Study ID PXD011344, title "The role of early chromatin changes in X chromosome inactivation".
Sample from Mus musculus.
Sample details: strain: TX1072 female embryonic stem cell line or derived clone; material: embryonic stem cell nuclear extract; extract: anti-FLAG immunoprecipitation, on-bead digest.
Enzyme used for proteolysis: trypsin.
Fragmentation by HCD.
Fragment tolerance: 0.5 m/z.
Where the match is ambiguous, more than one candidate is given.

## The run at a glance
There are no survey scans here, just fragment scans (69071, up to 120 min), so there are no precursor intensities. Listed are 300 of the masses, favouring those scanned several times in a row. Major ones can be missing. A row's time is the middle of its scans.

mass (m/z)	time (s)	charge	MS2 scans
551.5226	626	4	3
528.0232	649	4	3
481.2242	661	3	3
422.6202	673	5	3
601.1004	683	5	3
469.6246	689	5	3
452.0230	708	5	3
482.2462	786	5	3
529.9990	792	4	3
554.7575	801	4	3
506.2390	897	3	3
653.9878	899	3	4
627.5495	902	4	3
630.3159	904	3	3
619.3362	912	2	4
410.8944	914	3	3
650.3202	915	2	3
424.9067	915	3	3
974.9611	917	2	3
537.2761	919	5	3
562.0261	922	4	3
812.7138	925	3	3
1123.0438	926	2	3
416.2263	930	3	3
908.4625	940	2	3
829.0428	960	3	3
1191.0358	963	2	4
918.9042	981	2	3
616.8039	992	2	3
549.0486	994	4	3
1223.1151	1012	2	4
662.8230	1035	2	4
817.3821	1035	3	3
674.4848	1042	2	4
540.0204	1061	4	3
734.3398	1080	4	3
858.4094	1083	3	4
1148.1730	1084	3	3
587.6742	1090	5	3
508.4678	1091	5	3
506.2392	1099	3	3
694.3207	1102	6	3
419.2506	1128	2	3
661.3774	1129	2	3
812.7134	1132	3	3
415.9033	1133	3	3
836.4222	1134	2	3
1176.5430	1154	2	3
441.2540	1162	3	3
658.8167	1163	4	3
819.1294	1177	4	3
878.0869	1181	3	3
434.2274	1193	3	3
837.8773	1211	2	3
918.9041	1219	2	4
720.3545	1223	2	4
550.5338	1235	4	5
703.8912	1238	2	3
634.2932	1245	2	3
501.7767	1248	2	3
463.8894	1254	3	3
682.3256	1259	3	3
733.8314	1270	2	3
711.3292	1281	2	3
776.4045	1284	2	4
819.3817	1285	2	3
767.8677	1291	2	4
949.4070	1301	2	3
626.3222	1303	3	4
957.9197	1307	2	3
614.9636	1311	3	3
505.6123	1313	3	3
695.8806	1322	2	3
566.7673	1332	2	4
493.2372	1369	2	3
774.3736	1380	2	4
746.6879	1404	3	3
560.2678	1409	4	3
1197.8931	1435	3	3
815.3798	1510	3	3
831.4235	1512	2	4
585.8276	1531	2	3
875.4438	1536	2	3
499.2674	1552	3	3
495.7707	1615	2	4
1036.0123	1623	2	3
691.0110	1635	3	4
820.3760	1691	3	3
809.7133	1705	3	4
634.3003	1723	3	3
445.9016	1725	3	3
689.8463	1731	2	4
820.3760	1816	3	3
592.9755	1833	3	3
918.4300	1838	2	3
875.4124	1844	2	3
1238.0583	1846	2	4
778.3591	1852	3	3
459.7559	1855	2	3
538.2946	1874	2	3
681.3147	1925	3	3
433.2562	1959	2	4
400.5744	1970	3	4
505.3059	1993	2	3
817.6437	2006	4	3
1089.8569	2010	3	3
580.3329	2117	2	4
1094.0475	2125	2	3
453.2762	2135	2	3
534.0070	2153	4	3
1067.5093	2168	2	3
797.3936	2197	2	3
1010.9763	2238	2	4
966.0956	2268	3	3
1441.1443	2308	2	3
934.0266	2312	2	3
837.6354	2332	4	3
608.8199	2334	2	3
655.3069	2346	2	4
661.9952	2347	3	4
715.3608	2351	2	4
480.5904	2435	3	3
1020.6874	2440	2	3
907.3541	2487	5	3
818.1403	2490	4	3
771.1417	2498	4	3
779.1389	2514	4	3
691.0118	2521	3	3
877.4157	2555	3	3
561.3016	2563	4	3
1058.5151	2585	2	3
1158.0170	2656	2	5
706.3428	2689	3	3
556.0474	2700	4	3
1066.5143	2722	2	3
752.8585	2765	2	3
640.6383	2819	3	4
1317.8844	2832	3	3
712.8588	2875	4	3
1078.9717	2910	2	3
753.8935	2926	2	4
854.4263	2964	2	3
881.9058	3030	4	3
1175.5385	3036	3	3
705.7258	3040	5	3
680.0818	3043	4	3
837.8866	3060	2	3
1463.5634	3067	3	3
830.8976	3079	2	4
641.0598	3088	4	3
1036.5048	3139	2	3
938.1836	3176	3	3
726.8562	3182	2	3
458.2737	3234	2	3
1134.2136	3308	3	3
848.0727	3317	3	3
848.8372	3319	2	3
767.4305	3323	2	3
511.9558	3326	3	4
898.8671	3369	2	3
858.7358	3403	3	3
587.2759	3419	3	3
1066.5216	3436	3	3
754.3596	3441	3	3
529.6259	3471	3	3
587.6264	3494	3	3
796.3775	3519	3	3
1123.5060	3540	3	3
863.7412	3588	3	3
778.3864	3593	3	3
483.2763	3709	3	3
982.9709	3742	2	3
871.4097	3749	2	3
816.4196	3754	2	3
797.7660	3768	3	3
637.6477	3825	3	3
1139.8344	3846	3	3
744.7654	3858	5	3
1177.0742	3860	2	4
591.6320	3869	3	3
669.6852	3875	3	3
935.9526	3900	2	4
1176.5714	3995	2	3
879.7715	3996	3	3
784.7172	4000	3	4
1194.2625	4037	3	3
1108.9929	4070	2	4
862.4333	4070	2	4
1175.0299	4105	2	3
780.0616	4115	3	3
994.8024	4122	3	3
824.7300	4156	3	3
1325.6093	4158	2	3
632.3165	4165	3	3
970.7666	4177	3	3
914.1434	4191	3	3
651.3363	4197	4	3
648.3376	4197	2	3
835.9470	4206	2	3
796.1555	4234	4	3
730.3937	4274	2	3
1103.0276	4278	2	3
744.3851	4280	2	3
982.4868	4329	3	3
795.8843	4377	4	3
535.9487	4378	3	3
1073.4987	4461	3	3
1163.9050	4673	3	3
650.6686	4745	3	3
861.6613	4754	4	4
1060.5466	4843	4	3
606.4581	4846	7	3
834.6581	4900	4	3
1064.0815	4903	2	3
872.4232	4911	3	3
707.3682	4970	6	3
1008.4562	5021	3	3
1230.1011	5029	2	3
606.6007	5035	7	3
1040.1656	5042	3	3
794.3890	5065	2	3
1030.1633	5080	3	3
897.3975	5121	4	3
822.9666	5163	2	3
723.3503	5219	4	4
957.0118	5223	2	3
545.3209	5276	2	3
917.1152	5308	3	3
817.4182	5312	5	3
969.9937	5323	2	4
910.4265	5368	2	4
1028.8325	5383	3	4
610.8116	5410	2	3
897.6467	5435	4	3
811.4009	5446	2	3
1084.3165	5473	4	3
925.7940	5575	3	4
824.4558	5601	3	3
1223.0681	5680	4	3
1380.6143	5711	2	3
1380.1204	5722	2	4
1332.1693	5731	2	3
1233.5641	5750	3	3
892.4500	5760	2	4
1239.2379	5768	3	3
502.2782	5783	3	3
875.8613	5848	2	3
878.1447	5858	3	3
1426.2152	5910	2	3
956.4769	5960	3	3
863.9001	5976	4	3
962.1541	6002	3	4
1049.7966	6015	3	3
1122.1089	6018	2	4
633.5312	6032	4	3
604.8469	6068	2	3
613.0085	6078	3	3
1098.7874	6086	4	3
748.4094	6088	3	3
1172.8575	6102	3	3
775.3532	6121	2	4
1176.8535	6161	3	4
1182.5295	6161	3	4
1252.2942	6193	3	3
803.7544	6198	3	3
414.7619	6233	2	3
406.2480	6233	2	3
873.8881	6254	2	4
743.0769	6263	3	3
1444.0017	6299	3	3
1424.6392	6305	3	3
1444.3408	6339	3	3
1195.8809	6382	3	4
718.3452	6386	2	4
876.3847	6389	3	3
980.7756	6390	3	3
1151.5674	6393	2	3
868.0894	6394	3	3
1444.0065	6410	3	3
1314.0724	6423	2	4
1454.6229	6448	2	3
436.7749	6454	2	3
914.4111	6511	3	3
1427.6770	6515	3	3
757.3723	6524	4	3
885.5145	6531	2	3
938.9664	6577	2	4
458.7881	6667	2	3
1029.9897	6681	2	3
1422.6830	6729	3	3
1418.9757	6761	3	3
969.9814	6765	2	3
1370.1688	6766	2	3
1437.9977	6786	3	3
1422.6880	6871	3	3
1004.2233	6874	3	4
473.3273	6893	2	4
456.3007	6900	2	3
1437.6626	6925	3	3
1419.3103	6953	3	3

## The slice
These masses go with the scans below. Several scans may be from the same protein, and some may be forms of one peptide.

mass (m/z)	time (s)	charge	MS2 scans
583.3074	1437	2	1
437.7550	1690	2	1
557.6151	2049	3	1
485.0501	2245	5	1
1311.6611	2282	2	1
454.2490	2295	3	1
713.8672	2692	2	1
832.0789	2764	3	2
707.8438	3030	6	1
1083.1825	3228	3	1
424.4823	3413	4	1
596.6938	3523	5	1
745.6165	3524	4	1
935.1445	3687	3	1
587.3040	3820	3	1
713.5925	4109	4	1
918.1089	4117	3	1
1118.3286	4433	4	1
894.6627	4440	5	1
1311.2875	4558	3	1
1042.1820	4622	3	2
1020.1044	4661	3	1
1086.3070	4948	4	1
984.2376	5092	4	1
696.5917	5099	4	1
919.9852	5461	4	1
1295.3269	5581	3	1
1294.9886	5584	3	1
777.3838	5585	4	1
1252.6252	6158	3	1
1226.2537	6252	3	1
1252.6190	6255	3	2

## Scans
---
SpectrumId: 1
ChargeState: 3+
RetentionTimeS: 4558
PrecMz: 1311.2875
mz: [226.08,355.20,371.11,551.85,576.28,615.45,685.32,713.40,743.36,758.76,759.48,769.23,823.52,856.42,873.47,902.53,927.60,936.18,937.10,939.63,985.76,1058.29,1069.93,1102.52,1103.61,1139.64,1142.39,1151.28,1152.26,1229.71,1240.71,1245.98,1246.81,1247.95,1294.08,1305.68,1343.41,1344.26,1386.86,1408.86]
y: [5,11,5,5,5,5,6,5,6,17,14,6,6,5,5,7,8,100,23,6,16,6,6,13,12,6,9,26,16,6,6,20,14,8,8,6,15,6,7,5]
Candidate peptides:
  EVGCSNLGISQASPSSLPSFVPQEPTSEPEYHSSNLR at M+1 (confidence 85%)
  another sequence or form (confidence 15%)
From: Centrosome-associated protein ALMS1 (Alms1, Q8K4E0)
Fragment annotation: 371.11 (b4-18), 551.85 (y9^2+), 576.28 (y5), 685.32 (b7-18), 713.40 (y6), 743.36 (b8-17), 758.76 (y13^2+), 823.52 (y14^2+), 856.42 (b9-17), 873.47 (b9), 936.18 (y16^2+), 985.76 (y17^2+ or y27-17^3+), 1102.52 (y9 or y19^2+), 1151.28 (y20^2+), 1343.41 (y24^2+), 1386.86 (y25^2+)

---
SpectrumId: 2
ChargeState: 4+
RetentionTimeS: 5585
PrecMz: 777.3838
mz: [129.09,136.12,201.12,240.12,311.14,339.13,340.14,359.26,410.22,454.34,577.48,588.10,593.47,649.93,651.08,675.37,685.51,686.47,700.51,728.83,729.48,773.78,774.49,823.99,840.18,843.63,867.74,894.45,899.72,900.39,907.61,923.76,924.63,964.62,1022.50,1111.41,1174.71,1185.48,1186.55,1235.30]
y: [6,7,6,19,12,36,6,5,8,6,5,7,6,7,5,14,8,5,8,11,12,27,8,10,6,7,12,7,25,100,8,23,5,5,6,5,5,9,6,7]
Candidate peptides:
  (-17.03)-QQVAPMDDETGKELVLALYDYQEKSPR (confidence 99%)
From: Spectrin alpha chain, non-erythrocytic 1 (Sptan1, P16546)
Fragment annotation: 136.12 (Imm-Y), 240.12 (b2), 311.14 (a3), 339.13 (b3), 359.26 (y3), 410.22 (b4), 454.34 (y7^2+), 593.47 (y9^2+), 649.93 (y10^2+), 685.51 (y11^2+), 823.99 (y21^3+), 867.74 (y22^3+), 899.72 (y23^3+), 907.61 (y7), 923.76 (y24^3+), 1022.50 (y8), 1185.48 (y9), 1186.55 (y9 isotope), 1235.30 (y21^2+)

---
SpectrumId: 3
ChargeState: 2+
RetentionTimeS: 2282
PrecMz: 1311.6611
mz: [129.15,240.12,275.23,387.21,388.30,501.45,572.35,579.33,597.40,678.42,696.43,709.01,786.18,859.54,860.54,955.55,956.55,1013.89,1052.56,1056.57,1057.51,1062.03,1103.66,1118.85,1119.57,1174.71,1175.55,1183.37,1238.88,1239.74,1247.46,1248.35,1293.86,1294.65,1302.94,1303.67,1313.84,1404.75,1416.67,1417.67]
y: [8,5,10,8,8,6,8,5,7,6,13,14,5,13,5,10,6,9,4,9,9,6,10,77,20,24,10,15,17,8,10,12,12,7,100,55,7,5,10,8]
Candidate peptides:
  EKEPIVGSTDYGKDEDSAEALLKK (confidence 99%)
From: Spectrin alpha chain, non-erythrocytic 1 (Sptan1, P16546)
Fragment annotation: 129.15 (y1-18), 240.12 (b2-18), 275.23 (y2), 387.21 (b3), 388.30 (y3), 501.45 (y4), 572.35 (y5), 579.33 (b5-18), 597.40 (b5), 678.42 (b6-18), 696.43 (b6), 859.54 (y8), 860.54 (y8 isotope), 1013.89 (y19^2+), 1052.56 (b20-18^2+), 1056.57 (b10), 1103.66 (y10), 1118.85 (y21^2+), 1183.37 (y22^2+), 1247.46 (y23^2+), 1302.94 (p-18^2+), 1404.75 (b13)

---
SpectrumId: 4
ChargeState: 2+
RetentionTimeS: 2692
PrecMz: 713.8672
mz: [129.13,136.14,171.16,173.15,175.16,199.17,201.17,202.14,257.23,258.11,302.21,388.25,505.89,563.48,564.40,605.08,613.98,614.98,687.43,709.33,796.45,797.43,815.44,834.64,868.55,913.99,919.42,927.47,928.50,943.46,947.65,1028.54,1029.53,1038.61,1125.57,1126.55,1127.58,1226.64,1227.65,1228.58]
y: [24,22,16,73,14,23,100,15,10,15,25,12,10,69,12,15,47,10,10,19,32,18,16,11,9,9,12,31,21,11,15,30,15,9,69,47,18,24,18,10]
Candidate peptides:
  TVTPTMSSSFLQK (confidence 99%)
From: Centrosome-associated protein ALMS1 (Alms1, Q8K4E0)
Fragment annotation: 129.13 (y1-18), 173.15 (a2), 201.17 (b2), 257.23 (y2-18), 258.11 (y2-17), 302.21 (b3), 388.25 (y3), 505.89 (y9-18^2+), 563.48 (y10^2+), 613.98 (y11^2+), 709.33 (y6), 796.45 (y7), 797.43 (y7 isotope), 927.47 (y8), 928.50 (y8 isotope), 1028.54 (y9), 1029.53 (y9 isotope), 1125.57 (y10), 1126.55 (y10 isotope), 1226.64 (y11), 1227.65 (y11 isotope)

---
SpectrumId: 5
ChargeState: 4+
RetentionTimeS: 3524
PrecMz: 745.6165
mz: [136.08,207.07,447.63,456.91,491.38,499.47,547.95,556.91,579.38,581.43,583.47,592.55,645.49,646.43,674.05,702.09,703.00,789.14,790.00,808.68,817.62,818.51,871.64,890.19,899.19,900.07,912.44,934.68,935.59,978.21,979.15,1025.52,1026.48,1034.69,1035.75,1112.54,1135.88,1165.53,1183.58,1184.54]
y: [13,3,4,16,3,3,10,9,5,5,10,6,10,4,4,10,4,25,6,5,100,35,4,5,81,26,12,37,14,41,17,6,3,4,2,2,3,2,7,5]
Candidate peptides:
  KHEALMSDLSAYGSSIQALREQAQSCR (confidence 90%)
From: Spectrin alpha chain, non-erythrocytic 1 (Sptan1, P16546)
Fragment annotation: 136.08 (Imm-Y), 456.91 (b8^2+), 547.95 (b10-18^2+), 556.91 (b10^2+), 579.38 (b5), 581.43 (y10^2+), 583.47 (b11-18^2+), 592.55 (b11^2+), 645.49 (y11^2+), 674.05 (b12^2+), 702.09 (y12^2+ or b13^2+), 789.14 (y14^2+), 817.62 (y15^2+), 899.19 (y16^2+), 912.44 (b8), 934.68 (y17^2+), 978.21 (y18^2+), 1025.52 (b9), 1026.48 (b9 isotope), 1034.69 (y19^2+), 1112.54 (b10), 1165.53 (b11-18), 1183.58 (b11), 1184.54 (b11 isotope)

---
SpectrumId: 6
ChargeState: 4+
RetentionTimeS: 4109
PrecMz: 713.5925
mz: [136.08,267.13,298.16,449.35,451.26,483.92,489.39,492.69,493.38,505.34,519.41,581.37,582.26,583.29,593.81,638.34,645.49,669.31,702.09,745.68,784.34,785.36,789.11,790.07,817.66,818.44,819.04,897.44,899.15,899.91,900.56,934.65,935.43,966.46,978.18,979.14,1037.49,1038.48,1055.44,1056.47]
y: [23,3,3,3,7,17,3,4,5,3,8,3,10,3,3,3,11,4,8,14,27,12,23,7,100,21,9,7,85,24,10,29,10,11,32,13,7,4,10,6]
Compared with scan 5, the neutral mass is about 128.10 Da lighter. Shared peaks include scan 5's y10^2+, y11^2+, y14^2+, y15^2+, y16^2+, y17^2+ and y18^2+. Shifted by that mass, divided by the ion's charge: scan 5's b5 to 451.26 (b4 here), b8 to 784.34 (b7 here), b9 to 897.44 (b8 here), b10^2+ to 492.69 (b9^2+ here), b11 to 1055.44 (b10 here).
Candidate peptides:
  HEALMSDLSAYGSSIQALREQAQSCR (confidence 99%)
From: Spectrin alpha chain, non-erythrocytic 1 (Sptan1, P16546)
Fragment annotation: 136.08 (Imm-Y), 267.13 (b2), 449.35 (b8^2+), 451.26 (b4), 489.39 (y8^2+), 492.69 (b9^2+), 581.37 (y10^2+), 582.26 (b5), 583.29 (b5 isotope), 638.34 (b12^2+), 645.49 (y11^2+), 669.31 (b6), 702.09 (y12^2+), 745.68 (y13^2+), 784.34 (b7), 785.36 (b7 isotope), 789.11 (y14^2+), 817.66 (y15^2+), 897.44 (b8), 899.15 (y16^2+), 934.65 (y17^2+), 966.46 (b9-18), 978.18 (y18^2+), 1037.49 (b10-18), 1038.48 (b10-18 isotope), 1055.44 (b10), 1056.47 (b10 isotope)

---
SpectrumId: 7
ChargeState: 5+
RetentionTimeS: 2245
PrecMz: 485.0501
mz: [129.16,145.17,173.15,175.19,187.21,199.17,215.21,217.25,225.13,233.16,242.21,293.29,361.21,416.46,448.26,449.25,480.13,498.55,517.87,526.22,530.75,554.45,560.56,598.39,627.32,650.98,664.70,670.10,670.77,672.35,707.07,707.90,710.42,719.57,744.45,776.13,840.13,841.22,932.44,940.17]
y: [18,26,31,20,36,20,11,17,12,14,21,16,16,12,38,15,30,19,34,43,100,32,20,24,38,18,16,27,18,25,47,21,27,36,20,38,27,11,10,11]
Candidate peptides:
  ATLQESLQLHRPDFISHSGER (confidence 99%)
From: Centrosome-associated protein ALMS1 (Alms1, Q8K4E0)
Fragment annotation: 145.17 (a2), 173.15 (b2), 175.19 (y1), 293.29 (y5^2+), 361.21 (y3), 448.26 (y4), 449.25 (y4 isotope), 480.13 (y12^3+), 517.87 (y13^3+), 526.22 (b5-17), 560.56 (y14^3+), 598.39 (y15^3+), 627.32 (y16^3+), 650.98 (y11^2+), 670.10 (y17^3+), 672.35 (y6), 710.42 (y12-18^2+), 719.57 (y12^2+), 776.13 (y13^2+), 840.13 (y14^2+), 932.44 (y8), 940.17 (y16^2+)

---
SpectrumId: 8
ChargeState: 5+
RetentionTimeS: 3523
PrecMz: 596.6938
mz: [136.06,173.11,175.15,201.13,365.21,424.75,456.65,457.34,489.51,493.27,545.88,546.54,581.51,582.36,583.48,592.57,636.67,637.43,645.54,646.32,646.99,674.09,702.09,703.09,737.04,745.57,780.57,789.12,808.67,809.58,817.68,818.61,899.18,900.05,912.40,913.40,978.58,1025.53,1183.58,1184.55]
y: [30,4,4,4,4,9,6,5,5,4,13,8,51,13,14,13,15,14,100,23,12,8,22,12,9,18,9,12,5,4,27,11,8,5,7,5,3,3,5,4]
Same neutral mass as scan 5, in a different charge state and at about the same time. The peaks in common include that scan's b11, b11^2+, b12^2+, y10^2+, y11^2+, y14^2+, y15^2+ and y16^2+.
Candidate peptides:
  KHEALMSDLSAYGSSIQALREQAQSCR (confidence 99%)
From: Spectrin alpha chain, non-erythrocytic 1 (Sptan1, P16546)
Fragment annotation: 136.06 (Imm-Y), 175.15 (y1), 365.21 (y3), 456.65 (b8^2+), 489.51 (y8^2+), 493.27 (y4), 545.88 (y9^2+), 581.51 (y10^2+), 583.48 (b11-18^2+), 592.57 (b11^2+), 645.54 (y11^2+), 674.09 (b12^2+), 702.09 (y12^2+ or b13^2+), 737.04 (b14-18^2+ or y13-17^2+), 745.57 (y13^2+), 789.12 (y14^2+), 817.68 (y15^2+), 899.18 (y16^2+), 912.40 (b8), 1025.53 (b9), 1183.58 (b11), 1184.55 (b11 isotope)

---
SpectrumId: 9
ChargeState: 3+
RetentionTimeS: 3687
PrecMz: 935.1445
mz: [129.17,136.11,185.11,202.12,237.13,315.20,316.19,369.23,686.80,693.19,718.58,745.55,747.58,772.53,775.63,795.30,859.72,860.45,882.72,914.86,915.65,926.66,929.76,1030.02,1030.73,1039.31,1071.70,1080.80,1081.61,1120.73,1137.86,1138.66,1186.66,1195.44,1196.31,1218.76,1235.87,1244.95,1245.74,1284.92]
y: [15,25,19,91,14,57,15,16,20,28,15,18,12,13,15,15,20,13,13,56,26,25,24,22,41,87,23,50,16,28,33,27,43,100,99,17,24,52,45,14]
Candidate peptides:
  SNLVDNTNQVEVLQ(+0.98)RDPSSPLYSVK (confidence 25%)
  SNLVDNTNQ(+0.98)VEVLQRDPSSPLYSVK (confidence 20%)
  SNLVDNTNQVEVLQRDPSSPLYSVK at M+1 (confidence 20%)
  SNLVDNTN(+0.98)QVEVLQRDPSSPLYSVK (confidence 15%)
  another sequence or form (confidence 20%)
From: ATP-dependent RNA helicase DDX19A (Ddx19a, Q61655), if the peptide is right
Fragment annotation (best match): 129.17 (y1-18), 136.11 (Imm-Y), 185.11 (b2-17), 202.12 (b2), 315.20 (b3), 795.30 (y14^2+), 859.72 (y15^2+), 1030.73 (y18^2+), 1080.80 (y19^2+), 1137.86 (y20^2+), 1186.66 (y21-18^2+ or a11), 1195.44 (y21^2+), 1244.95 (y22^2+)

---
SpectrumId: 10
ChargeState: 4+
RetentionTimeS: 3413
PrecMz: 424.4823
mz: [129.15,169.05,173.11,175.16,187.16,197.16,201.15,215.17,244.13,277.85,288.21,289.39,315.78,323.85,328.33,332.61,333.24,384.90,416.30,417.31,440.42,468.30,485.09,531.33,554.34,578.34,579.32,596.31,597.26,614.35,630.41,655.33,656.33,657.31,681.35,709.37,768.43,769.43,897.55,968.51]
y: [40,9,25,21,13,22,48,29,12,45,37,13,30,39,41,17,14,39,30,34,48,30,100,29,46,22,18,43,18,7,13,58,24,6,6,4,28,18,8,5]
Candidate peptides:
  ELKDQIAELTHELR (confidence 99%)
From: Ecotropic viral integration site 5 protein (Evi5, P97366)
Fragment annotation: 175.16 (y1), 215.17 (a2), 244.13 (b4^2+), 277.85 (y4^2+), 288.21 (y2), 323.85 (y8^3+), 328.33 (y5^2+), 384.90 (y6^2+), 417.31 (y3), 468.30 (b4-18), 485.09 (y8^2+ or y12^3+), 554.34 (y4), 596.31 (b5-18 or y10-18^2+), 614.35 (b5), 655.33 (y5), 656.33 (y5 isotope), 709.37 (b6-18), 768.43 (y6), 769.43 (y6 isotope), 897.55 (y7), 968.51 (y8)

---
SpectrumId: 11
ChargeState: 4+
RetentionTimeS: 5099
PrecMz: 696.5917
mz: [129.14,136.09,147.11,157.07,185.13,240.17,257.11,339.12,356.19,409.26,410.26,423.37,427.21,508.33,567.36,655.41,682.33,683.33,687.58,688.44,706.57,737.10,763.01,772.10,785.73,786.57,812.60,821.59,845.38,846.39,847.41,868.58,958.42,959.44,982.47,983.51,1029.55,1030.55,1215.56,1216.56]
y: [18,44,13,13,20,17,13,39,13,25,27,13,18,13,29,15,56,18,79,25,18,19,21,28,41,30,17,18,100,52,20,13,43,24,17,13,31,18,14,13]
Candidate peptides:
  QQVAPMDDETGKELVLALYDYQEK (confidence 99%)
From: Spectrin alpha chain, non-erythrocytic 1 (Sptan1, P16546)
Fragment annotation: 129.14 (y1-18 or b2^2+), 136.09 (Imm-Y), 147.11 (y1), 240.17 (b2-17), 257.11 (b2), 356.19 (b3), 409.26 (b4-18), 410.26 (b4-17), 423.37 (y6^2+), 427.21 (b4), 567.36 (y4), 655.41 (b6), 682.33 (y5), 683.33 (y5 isotope), 706.57 (b13-18^2+), 763.01 (b14-18^2+), 772.10 (b14^2+), 812.60 (b15-18^2+), 821.59 (b15^2+), 845.38 (y6), 846.39 (y6 isotope), 958.42 (y7), 959.44 (y7 isotope), 1029.55 (y8), 1030.55 (y8 isotope)

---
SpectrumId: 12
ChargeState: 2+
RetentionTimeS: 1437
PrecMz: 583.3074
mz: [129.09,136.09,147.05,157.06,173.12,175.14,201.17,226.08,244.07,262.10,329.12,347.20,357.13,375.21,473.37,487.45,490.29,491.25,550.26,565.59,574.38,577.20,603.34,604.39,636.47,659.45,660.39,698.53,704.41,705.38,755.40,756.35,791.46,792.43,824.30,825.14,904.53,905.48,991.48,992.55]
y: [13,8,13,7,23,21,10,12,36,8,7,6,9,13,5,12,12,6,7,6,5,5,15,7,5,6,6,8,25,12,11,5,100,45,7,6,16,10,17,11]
Candidate peptides:
  SSSISTIDTVR (confidence 99%)
From: Centrosome-associated protein ALMS1 (Alms1, Q8K4E0)
Fragment annotation: 147.05 (a2), 157.06 (b2-18), 175.14 (y1 or b2), 244.07 (b3-18), 262.10 (b3), 347.20 (a4), 357.13 (b4-18), 375.21 (b4 or y3), 473.37 (y4-17), 487.45 (y9-18^2+), 490.29 (y4), 574.38 (p-18^2+), 603.34 (y5), 604.39 (y5 isotope), 704.41 (y6), 705.38 (y6 isotope), 791.46 (y7), 792.43 (y7 isotope), 904.53 (y8), 905.48 (y8 isotope), 991.48 (b10 or y9)

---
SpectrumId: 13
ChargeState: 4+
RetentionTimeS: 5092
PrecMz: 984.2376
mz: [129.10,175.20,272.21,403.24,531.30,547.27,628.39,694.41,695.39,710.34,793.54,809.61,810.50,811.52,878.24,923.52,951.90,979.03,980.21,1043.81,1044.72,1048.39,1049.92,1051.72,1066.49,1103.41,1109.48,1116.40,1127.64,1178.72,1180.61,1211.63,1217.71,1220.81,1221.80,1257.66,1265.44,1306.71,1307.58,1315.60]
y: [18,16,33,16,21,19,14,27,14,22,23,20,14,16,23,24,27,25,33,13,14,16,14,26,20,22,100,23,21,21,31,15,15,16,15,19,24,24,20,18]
Candidate peptides:
  LKDINKVAEDLESEGLM(+15.99)AEEVQAVQQQEVYGAMPR (confidence 55%)
  LKDINKVAEDLESEGLMAEEVQAVQQQEVYGAM(+15.99)PR (confidence 30%)
Same sequence; the site is what is uncertain.
From: Spectrin alpha chain, non-erythrocytic 1 (Sptan1, P16546)
Fragment annotation (best match): 175.20 (y1), 272.21 (y2), 403.24 (y3), 531.30 (y5), 694.41 (y6), 695.39 (y6 isotope), 793.54 (y7 or b7-18), 811.52 (b7), 878.24 (b16^2+), 951.90 (b17^2+), 1051.72 (b19^2+), 1116.40 (b20^2+), 1178.72 (y10), 1220.81 (b22-18^2+), 1265.44 (b23^2+), 1306.71 (y11), 1307.58 (y11 isotope)

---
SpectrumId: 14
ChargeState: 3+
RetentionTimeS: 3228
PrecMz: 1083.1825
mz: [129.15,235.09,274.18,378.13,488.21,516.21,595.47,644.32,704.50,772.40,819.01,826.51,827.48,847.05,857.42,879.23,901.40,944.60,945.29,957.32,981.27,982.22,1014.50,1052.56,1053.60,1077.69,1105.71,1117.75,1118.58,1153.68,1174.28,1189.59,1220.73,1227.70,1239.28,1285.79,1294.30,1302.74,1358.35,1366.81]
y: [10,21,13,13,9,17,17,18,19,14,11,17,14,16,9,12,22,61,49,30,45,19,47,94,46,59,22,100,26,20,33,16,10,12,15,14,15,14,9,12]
Candidate peptides:
  SSGFHQQELPNTGGDAVDAFHPEPVVQEVR (confidence 90%)
From: Centrosome-associated protein ALMS1 (Alms1, Q8K4E0)
Fragment annotation: 274.18 (y2), 488.21 (a5), 516.21 (b5), 595.47 (y10^2+), 644.32 (b6), 704.50 (y12^2+), 772.40 (b7), 826.51 (y7), 847.05 (y15^2+), 901.40 (b8), 957.32 (y26^3+), 1014.50 (b9), 1052.56 (y9), 1053.60 (y9 isotope), 1117.75 (y21^2+), 1174.28 (y22^2+), 1189.59 (y10), 1302.74 (y24^2+), 1366.81 (y25^2+)

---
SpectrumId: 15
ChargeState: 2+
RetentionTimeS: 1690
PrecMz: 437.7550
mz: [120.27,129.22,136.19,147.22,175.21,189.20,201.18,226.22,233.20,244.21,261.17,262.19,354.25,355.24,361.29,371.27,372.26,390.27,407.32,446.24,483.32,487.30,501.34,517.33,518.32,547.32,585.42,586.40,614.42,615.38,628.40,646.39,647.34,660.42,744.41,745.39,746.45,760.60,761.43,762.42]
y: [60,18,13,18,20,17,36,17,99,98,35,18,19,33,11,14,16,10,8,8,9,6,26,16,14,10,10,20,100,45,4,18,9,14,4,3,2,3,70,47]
Candidate peptides:
  IFLEQPK (confidence 99%)
From: Centrosome-associated protein ALMS1 (Alms1, Q8K4E0)
Fragment annotation: 120.27 (Imm-F), 129.22 (y1-18), 147.22 (y1), 226.22 (y2-18), 233.20 (a2), 244.21 (y2), 261.17 (b2), 354.25 (y3-18), 355.24 (y3-17), 372.26 (y3), 483.32 (y4-18), 501.34 (y4), 614.42 (y5), 615.38 (y5 isotope), 744.41 (y6-17), 761.43 (y6)

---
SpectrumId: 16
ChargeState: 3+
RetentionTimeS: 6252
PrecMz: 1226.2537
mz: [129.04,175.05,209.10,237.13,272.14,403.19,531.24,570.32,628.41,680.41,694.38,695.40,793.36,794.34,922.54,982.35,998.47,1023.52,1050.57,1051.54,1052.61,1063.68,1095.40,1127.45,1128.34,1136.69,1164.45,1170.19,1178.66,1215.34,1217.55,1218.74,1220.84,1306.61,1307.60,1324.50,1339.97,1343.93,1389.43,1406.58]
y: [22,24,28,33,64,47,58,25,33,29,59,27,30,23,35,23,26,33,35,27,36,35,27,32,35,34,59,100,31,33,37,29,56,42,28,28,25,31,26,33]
Candidate peptides:
  DINKVAEDLESEGLMAEEVQAVQQQEVYGAMPR (confidence 99%)
From: Spectrin alpha chain, non-erythrocytic 1 (Sptan1, P16546)
Fragment annotation: 175.05 (y1), 272.14 (y2), 403.19 (y3), 531.24 (y5), 570.32 (b5), 694.38 (y6), 695.40 (y6 isotope), 793.36 (y7), 922.54 (y8), 998.47 (b9), 1050.57 (y9), 1051.54 (y9 isotope), 1127.45 (b10), 1136.69 (b21^2+), 1178.66 (y10), 1306.61 (y11), 1307.60 (y11 isotope), 1339.97 (y24^2+)

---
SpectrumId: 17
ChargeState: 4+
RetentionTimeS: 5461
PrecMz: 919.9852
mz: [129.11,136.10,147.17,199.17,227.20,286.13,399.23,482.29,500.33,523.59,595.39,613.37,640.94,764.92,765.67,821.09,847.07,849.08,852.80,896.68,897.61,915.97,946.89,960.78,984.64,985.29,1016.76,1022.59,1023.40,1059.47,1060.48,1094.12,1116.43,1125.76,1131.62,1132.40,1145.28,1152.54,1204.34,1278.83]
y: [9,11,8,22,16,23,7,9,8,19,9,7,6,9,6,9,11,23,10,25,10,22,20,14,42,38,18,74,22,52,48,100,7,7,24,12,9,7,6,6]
Candidate peptides:
  GDILTLLNSTNKDWWKVEVNDRQGFVPAAYVK (confidence 90%)
From: Spectrin alpha chain, non-erythrocytic 1 (Sptan1, P16546)
Fragment annotation: 129.11 (y1-18), 136.10 (Imm-Y), 147.17 (y1), 286.13 (b3), 399.23 (b4), 482.29 (b5-18), 500.33 (b5), 595.39 (b6-18), 613.37 (b6), 640.94 (y17^3+), 764.92 (y19^3+), 847.07 (y15^2+), 896.68 (y16^2+), 946.89 (y24^3+), 960.78 (y17^2+), 1022.59 (y26^3+), 1131.62 (y29^3+), 1204.34 (y20^2+)

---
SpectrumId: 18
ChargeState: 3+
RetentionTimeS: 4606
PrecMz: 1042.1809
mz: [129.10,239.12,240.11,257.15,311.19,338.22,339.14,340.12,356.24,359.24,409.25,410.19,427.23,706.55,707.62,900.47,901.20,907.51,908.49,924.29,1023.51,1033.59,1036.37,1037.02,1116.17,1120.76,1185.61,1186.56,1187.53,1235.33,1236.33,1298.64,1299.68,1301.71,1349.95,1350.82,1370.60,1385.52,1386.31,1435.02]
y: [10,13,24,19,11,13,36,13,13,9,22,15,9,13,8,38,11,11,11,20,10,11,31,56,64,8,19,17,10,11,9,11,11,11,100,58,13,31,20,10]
Against scan 11, this peptide measures about 341.18 Da heavier. Shared peaks include scan 11's b2, b3 and b4. Moved by the same mass: scan 11's y4 to 908.49 (y7 here), y5 to 1023.51 (y8 here), y7 to 1299.68 (y10 here), y8 to 1370.60 (y11 here).
Candidate peptides:
  QQVAPMDDETGKELVLALYDYQ(+0.98)EKSPR (confidence 80%)
  another sequence or form (confidence 20%)
From: Spectrin alpha chain, non-erythrocytic 1 (Sptan1, P16546), if the peptide is right
Fragment annotation: 129.10 (b2^2+), 239.12 (b2-18), 240.11 (b2-17), 257.15 (b2), 338.22 (b3-18), 339.14 (b3-17), 356.24 (b3), 359.24 (y3), 409.25 (b4-18), 427.23 (b4), 706.55 (b13-18^2+), 900.47 (y23^3+), 908.49 (y7), 1023.51 (y8), 1036.37 (p-18^3+), 1120.76 (y19^2+), 1299.68 (y10), 1349.95 (y23^2+), 1370.60 (y11), 1385.52 (y24^2+), 1435.02 (y25^2+)

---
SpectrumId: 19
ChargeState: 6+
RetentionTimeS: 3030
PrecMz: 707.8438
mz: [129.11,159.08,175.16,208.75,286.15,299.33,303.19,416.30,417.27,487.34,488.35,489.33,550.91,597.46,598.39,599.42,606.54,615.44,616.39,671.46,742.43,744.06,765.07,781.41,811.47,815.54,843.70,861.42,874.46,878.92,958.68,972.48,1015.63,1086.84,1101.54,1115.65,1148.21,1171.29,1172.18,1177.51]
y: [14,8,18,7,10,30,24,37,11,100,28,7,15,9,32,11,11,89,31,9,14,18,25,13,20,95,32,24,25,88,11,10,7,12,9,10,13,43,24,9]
Candidate peptides:
  FHRDADETKEWIEEKNQALNTDNYGHDLASVQALQR (confidence 90%)
From: Spectrin alpha chain, non-erythrocytic 1 (Sptan1, P16546)
Fragment annotation: 159.08 (Imm-W), 175.16 (y1), 208.75 (y3^2+), 286.15 (y2-17), 303.19 (y2), 416.30 (y3), 417.27 (y3 isotope), 487.34 (y4), 488.35 (y4 isotope), 550.91 (b9^2+ or y10^2+), 597.46 (y5-18), 598.39 (y5-17), 599.42 (y5-17 isotope), 615.44 (y5), 616.39 (y5 isotope), 742.43 (b6), 765.07 (b12^2+), 781.41 (b19^3+), 972.48 (b8), 1086.84 (b27^3+), 1148.21 (b29^3+), 1171.29 (b19^2+)

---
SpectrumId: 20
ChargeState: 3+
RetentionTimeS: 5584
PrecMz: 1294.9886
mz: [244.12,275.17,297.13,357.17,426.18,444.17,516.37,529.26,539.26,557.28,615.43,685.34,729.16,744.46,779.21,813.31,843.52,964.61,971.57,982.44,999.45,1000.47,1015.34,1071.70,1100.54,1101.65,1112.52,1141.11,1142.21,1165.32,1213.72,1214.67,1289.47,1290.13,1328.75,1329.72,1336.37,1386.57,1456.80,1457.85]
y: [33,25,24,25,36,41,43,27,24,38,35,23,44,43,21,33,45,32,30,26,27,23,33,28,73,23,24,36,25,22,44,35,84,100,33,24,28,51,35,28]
Candidate peptides:
  EANELQQWITEKEAALTNEEVGADLEQVEVLQKK (confidence 99%)
From: Spectrin alpha chain, non-erythrocytic 1 (Sptan1, P16546)
Fragment annotation: 275.17 (y2), 297.13 (b3-18), 426.18 (b4-18), 444.17 (b4), 516.37 (y4), 529.26 (a5), 539.26 (b5-18), 557.28 (b5), 615.43 (y5), 685.34 (b6), 729.16 (y13^2+), 744.46 (y6), 813.31 (b7), 843.52 (y7), 964.61 (y17^2+), 971.57 (y8), 982.44 (b8-17), 999.45 (b8), 1015.34 (y18^2+), 1071.70 (y19^2+), 1100.54 (y9), 1101.65 (y9 isotope), 1112.52 (b9), 1213.72 (y10), 1214.67 (y10 isotope), 1328.75 (y11), 1329.72 (y11 isotope), 1386.57 (y25^2+), 1456.80 (y13), 1457.85 (y13 isotope)

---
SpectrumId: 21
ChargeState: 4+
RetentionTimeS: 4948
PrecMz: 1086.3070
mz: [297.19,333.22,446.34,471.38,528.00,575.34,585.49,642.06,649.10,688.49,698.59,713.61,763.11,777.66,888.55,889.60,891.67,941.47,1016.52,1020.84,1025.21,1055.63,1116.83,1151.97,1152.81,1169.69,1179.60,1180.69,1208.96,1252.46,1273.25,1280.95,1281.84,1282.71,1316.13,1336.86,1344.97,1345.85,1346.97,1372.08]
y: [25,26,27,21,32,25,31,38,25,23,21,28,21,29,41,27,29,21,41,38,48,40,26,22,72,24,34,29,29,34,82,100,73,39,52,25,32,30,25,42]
Candidate peptides:
  LDPAQSASRENLLEEQGSIALRQGQIDNQYQSLLELGEK at M+1 (confidence 45%)
  LDPAQSASRENLLEEQGSIALRQGQIDDQYQSLLELGEK (confidence 40%)
Different peptides fit this precursor.
From: a variant or close relative of Spectrin alpha chain, non-erythrocytic 1 (Sptan1, P16546), if the peptide is right
Fragment annotation (best match): 333.22 (y3), 446.34 (y4), 575.34 (y5), 585.49 (b11^2+), 642.06 (b12^2+), 688.49 (y6), 698.59 (b13^2+), 763.11 (b14^2+), 888.55 (y8), 889.60 (y8 isotope), 891.67 (b16^2+), 1016.52 (y9), 1020.84 (y27^3+), 1055.63 (b20^2+ or b10), 1116.83 (y19^2+), 1151.97 (b31^3+ or y20^2+), 1169.69 (b11), 1179.60 (y10), 1180.69 (y10 isotope), 1208.96 (y21^2+), 1252.46 (y22^2+), 1273.25 (y34^3+), 1280.95 (y23^2+), 1316.13 (y35^3+), 1344.97 (y24^2+), 1372.08 (y37^3+)

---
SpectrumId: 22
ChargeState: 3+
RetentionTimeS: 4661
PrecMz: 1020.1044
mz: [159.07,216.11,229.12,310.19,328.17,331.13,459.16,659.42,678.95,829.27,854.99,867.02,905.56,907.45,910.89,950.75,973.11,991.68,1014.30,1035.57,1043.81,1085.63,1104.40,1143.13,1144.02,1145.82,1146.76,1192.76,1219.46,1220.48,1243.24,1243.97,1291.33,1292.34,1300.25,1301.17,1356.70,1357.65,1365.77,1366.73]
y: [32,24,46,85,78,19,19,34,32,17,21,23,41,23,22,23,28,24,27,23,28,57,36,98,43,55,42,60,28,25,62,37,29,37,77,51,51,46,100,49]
Candidate peptides: unassigned

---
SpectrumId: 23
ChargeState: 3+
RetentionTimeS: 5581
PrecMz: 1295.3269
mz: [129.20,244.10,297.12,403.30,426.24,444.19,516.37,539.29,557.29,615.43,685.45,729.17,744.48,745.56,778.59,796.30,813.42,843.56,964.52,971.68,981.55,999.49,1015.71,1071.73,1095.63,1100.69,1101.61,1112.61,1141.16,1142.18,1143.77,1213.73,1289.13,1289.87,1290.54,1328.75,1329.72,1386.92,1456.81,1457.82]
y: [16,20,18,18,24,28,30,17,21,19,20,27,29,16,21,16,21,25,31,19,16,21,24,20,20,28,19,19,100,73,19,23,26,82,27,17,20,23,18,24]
Candidate peptides:
  EANELQQWITEKEAALTNEEVGADLEQVEVLQKK at M+1 (confidence 90%)
From: Spectrin alpha chain, non-erythrocytic 1 (Sptan1, P16546)
Fragment annotation: 297.12 (b3-18), 403.30 (y3), 426.24 (b4-18), 444.19 (b4), 516.37 (y4), 539.29 (b5-18), 557.29 (b5), 615.43 (y5), 685.45 (b6), 729.17 (y13^2+), 744.48 (y6), 745.56 (y6 isotope), 778.59 (y14^2+), 796.30 (b7-17), 813.42 (b7), 843.56 (y7), 964.52 (y17^2+), 971.68 (y8), 981.55 (b8-18), 999.49 (b8), 1071.73 (y19^2+), 1095.63 (b9-17), 1100.69 (y9), 1101.61 (y9 isotope), 1112.61 (b9), 1213.73 (y10), 1289.13 (p-18^3+), 1328.75 (y11), 1456.81 (y13)

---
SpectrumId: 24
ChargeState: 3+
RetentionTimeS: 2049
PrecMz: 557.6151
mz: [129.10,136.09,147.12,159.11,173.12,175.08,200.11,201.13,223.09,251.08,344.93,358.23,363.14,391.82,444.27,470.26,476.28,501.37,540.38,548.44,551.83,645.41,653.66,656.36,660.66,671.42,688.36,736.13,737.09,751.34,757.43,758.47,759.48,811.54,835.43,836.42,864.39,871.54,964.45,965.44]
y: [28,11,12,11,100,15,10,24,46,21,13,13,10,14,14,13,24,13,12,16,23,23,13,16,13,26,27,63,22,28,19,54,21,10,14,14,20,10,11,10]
Candidate peptides:
  TVSYQKEFPDLSEK (confidence 99%)
From: Centrosome-associated protein ALMS1 (Alms1, Q8K4E0)
Fragment annotation: 129.10 (y1-18), 136.09 (Imm-Y), 147.12 (y1), 173.12 (a2), 201.13 (b2), 344.93 (y6^2+), 363.14 (y3), 476.28 (y4), 551.83 (p-18^3+), 688.36 (y6), 736.13 (y12^2+), 835.43 (y7), 964.45 (y8)

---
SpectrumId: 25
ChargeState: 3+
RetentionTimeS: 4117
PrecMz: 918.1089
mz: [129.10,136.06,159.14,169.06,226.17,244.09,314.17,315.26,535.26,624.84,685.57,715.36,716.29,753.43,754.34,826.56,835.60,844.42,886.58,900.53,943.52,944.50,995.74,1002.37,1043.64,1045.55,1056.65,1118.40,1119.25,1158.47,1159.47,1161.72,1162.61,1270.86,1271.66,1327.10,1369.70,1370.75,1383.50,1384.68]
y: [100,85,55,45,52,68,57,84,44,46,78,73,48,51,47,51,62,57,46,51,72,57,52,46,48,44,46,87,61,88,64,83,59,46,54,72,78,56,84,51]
Candidate peptides:
  GVGMPVHAYMDPQPSELVEPTCVPAK (confidence 90%)
From: Centrosome-associated protein ALMS1 (Alms1, Q8K4E0)
Fragment annotation: 129.10 (a2 or y1-18), 136.06 (Imm-Y), 315.26 (y3), 685.57 (y13^2+), 715.36 (y7), 844.42 (y8), 943.52 (y9), 1002.37 (y18^2+), 1056.65 (y10), 1118.40 (b21^2+), 1158.47 (b11), 1159.47 (b11 isotope), 1369.70 (y13), 1370.75 (y13 isotope)

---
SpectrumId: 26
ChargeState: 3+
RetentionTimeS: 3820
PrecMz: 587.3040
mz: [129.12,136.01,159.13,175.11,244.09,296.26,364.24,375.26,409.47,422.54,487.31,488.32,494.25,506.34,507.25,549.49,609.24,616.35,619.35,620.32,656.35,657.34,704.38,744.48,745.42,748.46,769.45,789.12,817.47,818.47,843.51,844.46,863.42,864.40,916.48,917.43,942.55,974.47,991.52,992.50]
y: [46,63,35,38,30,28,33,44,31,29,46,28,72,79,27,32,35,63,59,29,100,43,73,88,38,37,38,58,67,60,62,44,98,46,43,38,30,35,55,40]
Candidate peptides:
  KNAVNELQDELMSIR (confidence 99%)
From: Ecotropic viral integration site 5 protein (Evi5, P97366)
Fragment annotation: 175.11 (y1), 296.26 (b3-18), 375.26 (y3), 506.34 (y4), 507.25 (y4 isotope), 619.35 (y5), 620.32 (y5 isotope), 656.35 (b6), 657.34 (b6 isotope), 748.46 (y6), 769.45 (b7), 863.42 (y7), 864.40 (y7 isotope), 991.52 (y8), 992.50 (y8 isotope)

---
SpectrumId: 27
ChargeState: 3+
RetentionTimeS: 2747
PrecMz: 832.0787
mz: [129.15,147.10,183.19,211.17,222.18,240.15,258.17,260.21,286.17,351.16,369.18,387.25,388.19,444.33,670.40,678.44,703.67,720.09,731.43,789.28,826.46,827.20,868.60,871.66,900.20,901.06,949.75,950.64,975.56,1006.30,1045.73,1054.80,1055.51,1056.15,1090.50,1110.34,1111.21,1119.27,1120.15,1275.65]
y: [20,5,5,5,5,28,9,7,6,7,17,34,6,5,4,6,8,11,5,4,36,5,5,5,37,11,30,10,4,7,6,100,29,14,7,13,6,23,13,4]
Compared with scan 3, this peptide measures about 128.09 Da lighter. Shared peaks include scan 3's b3. Shifted by that mass: scan 3's y2 to 147.10 (y1 here), y3 to 260.21 (y2 here), y5 to 444.33 (y4 here), y8 to 731.43 (y7 here), y10 to 975.56 (y9 here).
Candidate peptides:
  EKEPIVGSTDYGKDEDSAEALLK (confidence 99%)
From: Spectrin alpha chain, non-erythrocytic 1 (Sptan1, P16546)
Fragment annotation: 129.15 (y1-18), 147.10 (y1), 240.15 (b2-18), 258.17 (b2), 260.21 (y2), 369.18 (b3-18), 387.25 (b3), 388.19 (b3 isotope), 444.33 (y4), 678.44 (b6-18), 703.67 (y20^3+), 720.09 (y13^2+), 731.43 (y7), 789.28 (y22^3+), 826.46 (p-18^3+), 871.66 (y16^2+), 900.20 (y17^2+), 949.75 (y18^2+), 975.56 (y9), 1006.30 (y19^2+), 1045.73 (y20-18^2+), 1054.80 (y20^2+), 1090.50 (y10), 1110.34 (y21-18^2+), 1119.27 (y21^2+), 1275.65 (y12)

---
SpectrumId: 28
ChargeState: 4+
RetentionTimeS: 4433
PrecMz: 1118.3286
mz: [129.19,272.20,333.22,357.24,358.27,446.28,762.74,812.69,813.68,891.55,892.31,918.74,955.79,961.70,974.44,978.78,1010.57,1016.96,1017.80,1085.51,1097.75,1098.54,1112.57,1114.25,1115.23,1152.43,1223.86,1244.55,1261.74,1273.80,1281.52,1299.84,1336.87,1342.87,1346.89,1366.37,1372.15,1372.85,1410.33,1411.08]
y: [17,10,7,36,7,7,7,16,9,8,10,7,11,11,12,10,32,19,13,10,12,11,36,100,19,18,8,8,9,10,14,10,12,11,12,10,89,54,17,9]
Candidate peptides:
  KLDPAQSASRENLLEEQGSIALRQGQIDDQYQSLLELGEK (confidence 90%)
From: a variant or close relative of Spectrin alpha chain, non-erythrocytic 1 (Sptan1, P16546)
Fragment annotation: 129.19 (y1-18), 333.22 (y3), 357.24 (b3), 358.27 (b3 isotope), 446.28 (y4), 918.74 (y16^2+), 955.79 (b17^2+), 978.78 (b27^3+), 1114.25 (p-18^4+), 1152.43 (b31^3+ or y20^2+), 1261.74 (b34^3+), 1281.52 (y23^2+), 1346.89 (b25^2+), 1372.15 (y37^3+), 1411.08 (b26^2+)

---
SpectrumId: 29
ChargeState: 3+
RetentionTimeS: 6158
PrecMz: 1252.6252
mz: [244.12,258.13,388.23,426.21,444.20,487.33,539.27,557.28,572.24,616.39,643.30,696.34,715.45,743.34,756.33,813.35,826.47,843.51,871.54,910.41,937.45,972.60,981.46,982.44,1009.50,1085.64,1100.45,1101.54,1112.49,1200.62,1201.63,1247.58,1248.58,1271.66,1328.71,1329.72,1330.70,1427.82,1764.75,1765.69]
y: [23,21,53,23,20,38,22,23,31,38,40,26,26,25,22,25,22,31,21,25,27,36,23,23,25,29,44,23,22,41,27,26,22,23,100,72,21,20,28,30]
Candidate peptides:
  EANELQQWITEKEAALTNEEVGADLEQVEVLQK at M+1 (confidence 70%)
  EANELQQWITEKEAALTN(+0.98)EEVGADLEQVEVLQK (confidence 15%)
  another sequence or form (confidence 15%)
From: Spectrin alpha chain, non-erythrocytic 1 (Sptan1, P16546)
Fragment annotation (best match): 244.12 (y4^2+), 258.13 (y2-17), 388.23 (y3), 426.21 (b4-18), 444.20 (b4), 487.33 (y4), 539.27 (b5-18), 557.28 (b5), 616.39 (y5), 715.45 (y6), 813.35 (b7), 826.47 (y7-17), 843.51 (y7), 871.54 (b15^2+), 972.60 (y8), 981.46 (b8-18), 982.44 (b8-17), 1085.64 (y9), 1100.45 (b19^2+), 1112.49 (b9), 1200.62 (y10), 1201.63 (y10 isotope), 1271.66 (y11), 1328.71 (y12), 1329.72 (y12 isotope), 1427.82 (y13)

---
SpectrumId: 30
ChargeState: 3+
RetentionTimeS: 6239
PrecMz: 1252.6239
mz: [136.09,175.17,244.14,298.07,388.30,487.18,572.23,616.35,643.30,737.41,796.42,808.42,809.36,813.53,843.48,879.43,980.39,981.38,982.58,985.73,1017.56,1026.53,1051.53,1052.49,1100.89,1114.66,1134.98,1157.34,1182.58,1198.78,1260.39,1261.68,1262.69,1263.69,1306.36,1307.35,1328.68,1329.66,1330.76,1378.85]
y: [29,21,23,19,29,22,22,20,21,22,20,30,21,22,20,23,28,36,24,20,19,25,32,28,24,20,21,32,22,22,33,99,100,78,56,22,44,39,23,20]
Candidate peptides:
  EANELQQWITEKEAALTNEEVGADLEQVEVLQK at M+1 (confidence 30%)
  EANELQQWITEKEAALTN(+0.98)EEVGADLEQVEVLQK (confidence 10%)
  EAN(+0.98)ELQQWITEKEAALTNEEVGADLEQVEVLQK (confidence 10%)
  another sequence or form (confidence 50%)
From: Spectrin alpha chain, non-erythrocytic 1 (Sptan1, P16546), if the peptide is right
Fragment annotation (best match): 244.14 (y4^2+), 298.07 (b3-17), 388.30 (y3), 487.18 (y4), 616.35 (y5), 796.42 (b7-17), 813.53 (b7), 843.48 (y7), 981.38 (b8-18), 1026.53 (b18-18^2+), 1182.58 (y10-18), 1262.69 (y23-18^2+), 1328.68 (y12), 1329.66 (y12 isotope), 1378.85 (y25^2+)

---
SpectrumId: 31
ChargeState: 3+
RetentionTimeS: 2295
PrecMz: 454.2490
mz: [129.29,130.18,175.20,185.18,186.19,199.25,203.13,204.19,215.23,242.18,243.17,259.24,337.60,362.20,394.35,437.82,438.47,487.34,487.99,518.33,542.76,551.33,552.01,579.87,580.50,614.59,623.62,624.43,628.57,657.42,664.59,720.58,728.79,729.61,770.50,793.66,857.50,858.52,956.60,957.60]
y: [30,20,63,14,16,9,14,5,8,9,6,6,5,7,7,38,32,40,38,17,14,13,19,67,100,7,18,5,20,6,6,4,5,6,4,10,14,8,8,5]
Candidate peptides:
  DSGQVSLRPFVR (confidence 99%)
From: Centrosome-associated protein ALMS1 (Alms1, Q8K4E0)
Fragment annotation: 175.20 (y1), 185.18 (b2-18), 203.13 (b2), 242.18 (b3-18), 394.35 (y6^2+), 437.82 (y7^2+), 487.34 (b5 or y8^2+), 518.33 (y4), 542.76 (y9-18^2+ or y9-17^2+), 551.33 (y9^2+), 579.87 (y10^2+), 614.59 (y11-18^2+), 623.62 (y11^2+), 657.42 (y5-17), 770.50 (y6-17), 857.50 (y7-17), 858.52 (y7-17 isotope), 956.60 (y8-17), 957.60 (y8-17 isotope)

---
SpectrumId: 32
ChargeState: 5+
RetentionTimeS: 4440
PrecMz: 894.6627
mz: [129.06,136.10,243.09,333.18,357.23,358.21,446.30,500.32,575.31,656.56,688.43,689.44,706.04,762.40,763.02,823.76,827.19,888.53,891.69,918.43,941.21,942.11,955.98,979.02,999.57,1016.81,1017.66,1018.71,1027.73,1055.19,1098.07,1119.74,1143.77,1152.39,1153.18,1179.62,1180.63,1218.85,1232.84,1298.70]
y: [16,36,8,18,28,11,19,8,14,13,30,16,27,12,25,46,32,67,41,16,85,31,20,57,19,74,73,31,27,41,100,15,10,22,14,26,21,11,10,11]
Candidate peptides:
  KLDPAQSASRENLLEEQGSIALRQGQIDNQYQSLLELGEK (confidence 99%)
From: a variant or close relative of Spectrin alpha chain, non-erythrocytic 1 (Sptan1, P16546)
Fragment annotation: 129.06 (y1-18), 136.10 (Imm-Y), 333.18 (y3), 357.23 (b3), 446.30 (y4), 575.31 (y5), 688.43 (y6), 689.44 (y6 isotope), 706.04 (b13^2+), 762.40 (b14^2+), 827.19 (b15^2+), 888.53 (y8), 941.21 (b26^3+), 955.98 (b17^2+), 999.57 (y9-17), 1016.81 (b28^3+ or y9), 1027.73 (b19^2+), 1055.19 (b29^3+), 1119.74 (b21^2+), 1152.39 (y20^2+), 1179.62 (y10), 1180.63 (y10 isotope)

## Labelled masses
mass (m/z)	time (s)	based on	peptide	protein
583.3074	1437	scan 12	SSSISTIDTVR	Alms1
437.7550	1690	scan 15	IFLEQPK	Alms1
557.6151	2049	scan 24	TVSYQKEFPDLSEK	Alms1
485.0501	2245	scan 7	ATLQESLQLHRPDFISHSGER	Alms1
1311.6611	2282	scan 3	EKEPIVGSTDYGKDEDSAEALLKK	Sptan1
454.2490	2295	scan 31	DSGQVSLRPFVR	Alms1
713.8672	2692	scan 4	TVTPTMSSSFLQK	Alms1
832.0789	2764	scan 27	EKEPIVGSTDYGKDEDSAEALLK	Sptan1
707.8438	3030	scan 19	FHRDADETKEWIEEKNQALNTDNYGHDLASVQALQR	Sptan1
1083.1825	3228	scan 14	SSGFHQQELPNTGGDAVDAFHPEPVVQEVR	Alms1
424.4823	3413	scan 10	ELKDQIAELTHELR	Evi5
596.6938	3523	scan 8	KHEALMSDLSAYGSSIQALREQAQSCR	Sptan1
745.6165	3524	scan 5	KHEALMSDLSAYGSSIQALREQAQSCR	Sptan1
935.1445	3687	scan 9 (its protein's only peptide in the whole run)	SNLVDNTNQVEVLQ(+0.98)RDPSSPLYSVK (only a guess)	Ddx19a, if the peptide is right (rests on one peptide)
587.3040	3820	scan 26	KNAVNELQDELMSIR	Evi5
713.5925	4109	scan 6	HEALMSDLSAYGSSIQALREQAQSCR	Sptan1
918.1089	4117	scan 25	GVGMPVHAYMDPQPSELVEPTCVPAK	Alms1
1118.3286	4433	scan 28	KLDPAQSASRENLLEEQGSIALRQGQIDDQYQSLLELGEK	a variant or close relative of Sptan1
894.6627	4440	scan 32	KLDPAQSASRENLLEEQGSIALRQGQIDNQYQSLLELGEK	a variant or close relative of Sptan1
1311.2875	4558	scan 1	EVGCSNLGISQASPSSLPSFVPQEPTSEPEYHSSNLR at M+1	Alms1
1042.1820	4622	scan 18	QQVAPMDDETGKELVLALYDYQ(+0.98)EKSPR (uncertain)	Sptan1, if the peptide is right
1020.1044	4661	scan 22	not assigned	-
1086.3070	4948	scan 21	LDPAQSASRENLLEEQGSIALRQGQIDNQYQSLLELGEK at M+1 (only a guess)	a variant or close relative of Sptan1, if the peptide is right
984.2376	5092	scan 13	LKDINKVAEDLESEGLM(+15.99)AEEVQAVQQQEVYGAMPR (site uncertain)	Sptan1
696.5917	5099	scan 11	QQVAPMDDETGKELVLALYDYQEK	Sptan1
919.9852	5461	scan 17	GDILTLLNSTNKDWWKVEVNDRQGFVPAAYVK	Sptan1
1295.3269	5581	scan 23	EANELQQWITEKEAALTNEEVGADLEQVEVLQKK at M+1	Sptan1
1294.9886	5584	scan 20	EANELQQWITEKEAALTNEEVGADLEQVEVLQKK	Sptan1
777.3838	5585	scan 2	(-17.03)-QQVAPMDDETGKELVLALYDYQEKSPR	Sptan1
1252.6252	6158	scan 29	EANELQQWITEKEAALTNEEVGADLEQVEVLQK at M+1 (modification uncertain)	Sptan1
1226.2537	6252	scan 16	DINKVAEDLESEGLMAEEVQAVQQQEVYGAMPR	Sptan1
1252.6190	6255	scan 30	EANELQQWITEKEAALTNEEVGADLEQVEVLQK at M+1 (only a guess)	Sptan1, if the peptide is right

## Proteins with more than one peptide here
- Scans 1, 4, 7, 12, 14, 15, 24, 25 and 31: 9 peptides of Centrosome-associated protein ALMS1 (Alms1, Q8K4E0). These scans cover residues 360-396, 758-770, 1002-1015, 1110-1139, 1823-1848, 2059-2065, 2873-2883 and 3116-3148 of its 3251 residues.
- Scans 2, 3, 5, 6, 8, 11, 13, 16, 17, 19, 20, 23, 27, 28, 29 and 32: 14 peptides of Spectrin alpha chain, non-erythrocytic 1 (Sptan1, P16546) or of its close relatives. Scans 18, 21 and 30 may belong here too.
- Scans 10 and 26: 2 peptides of Ecotropic viral integration site 5 protein (Evi5, P97366). These scans cover residues 556-570 and 695-708 of its 809 residues.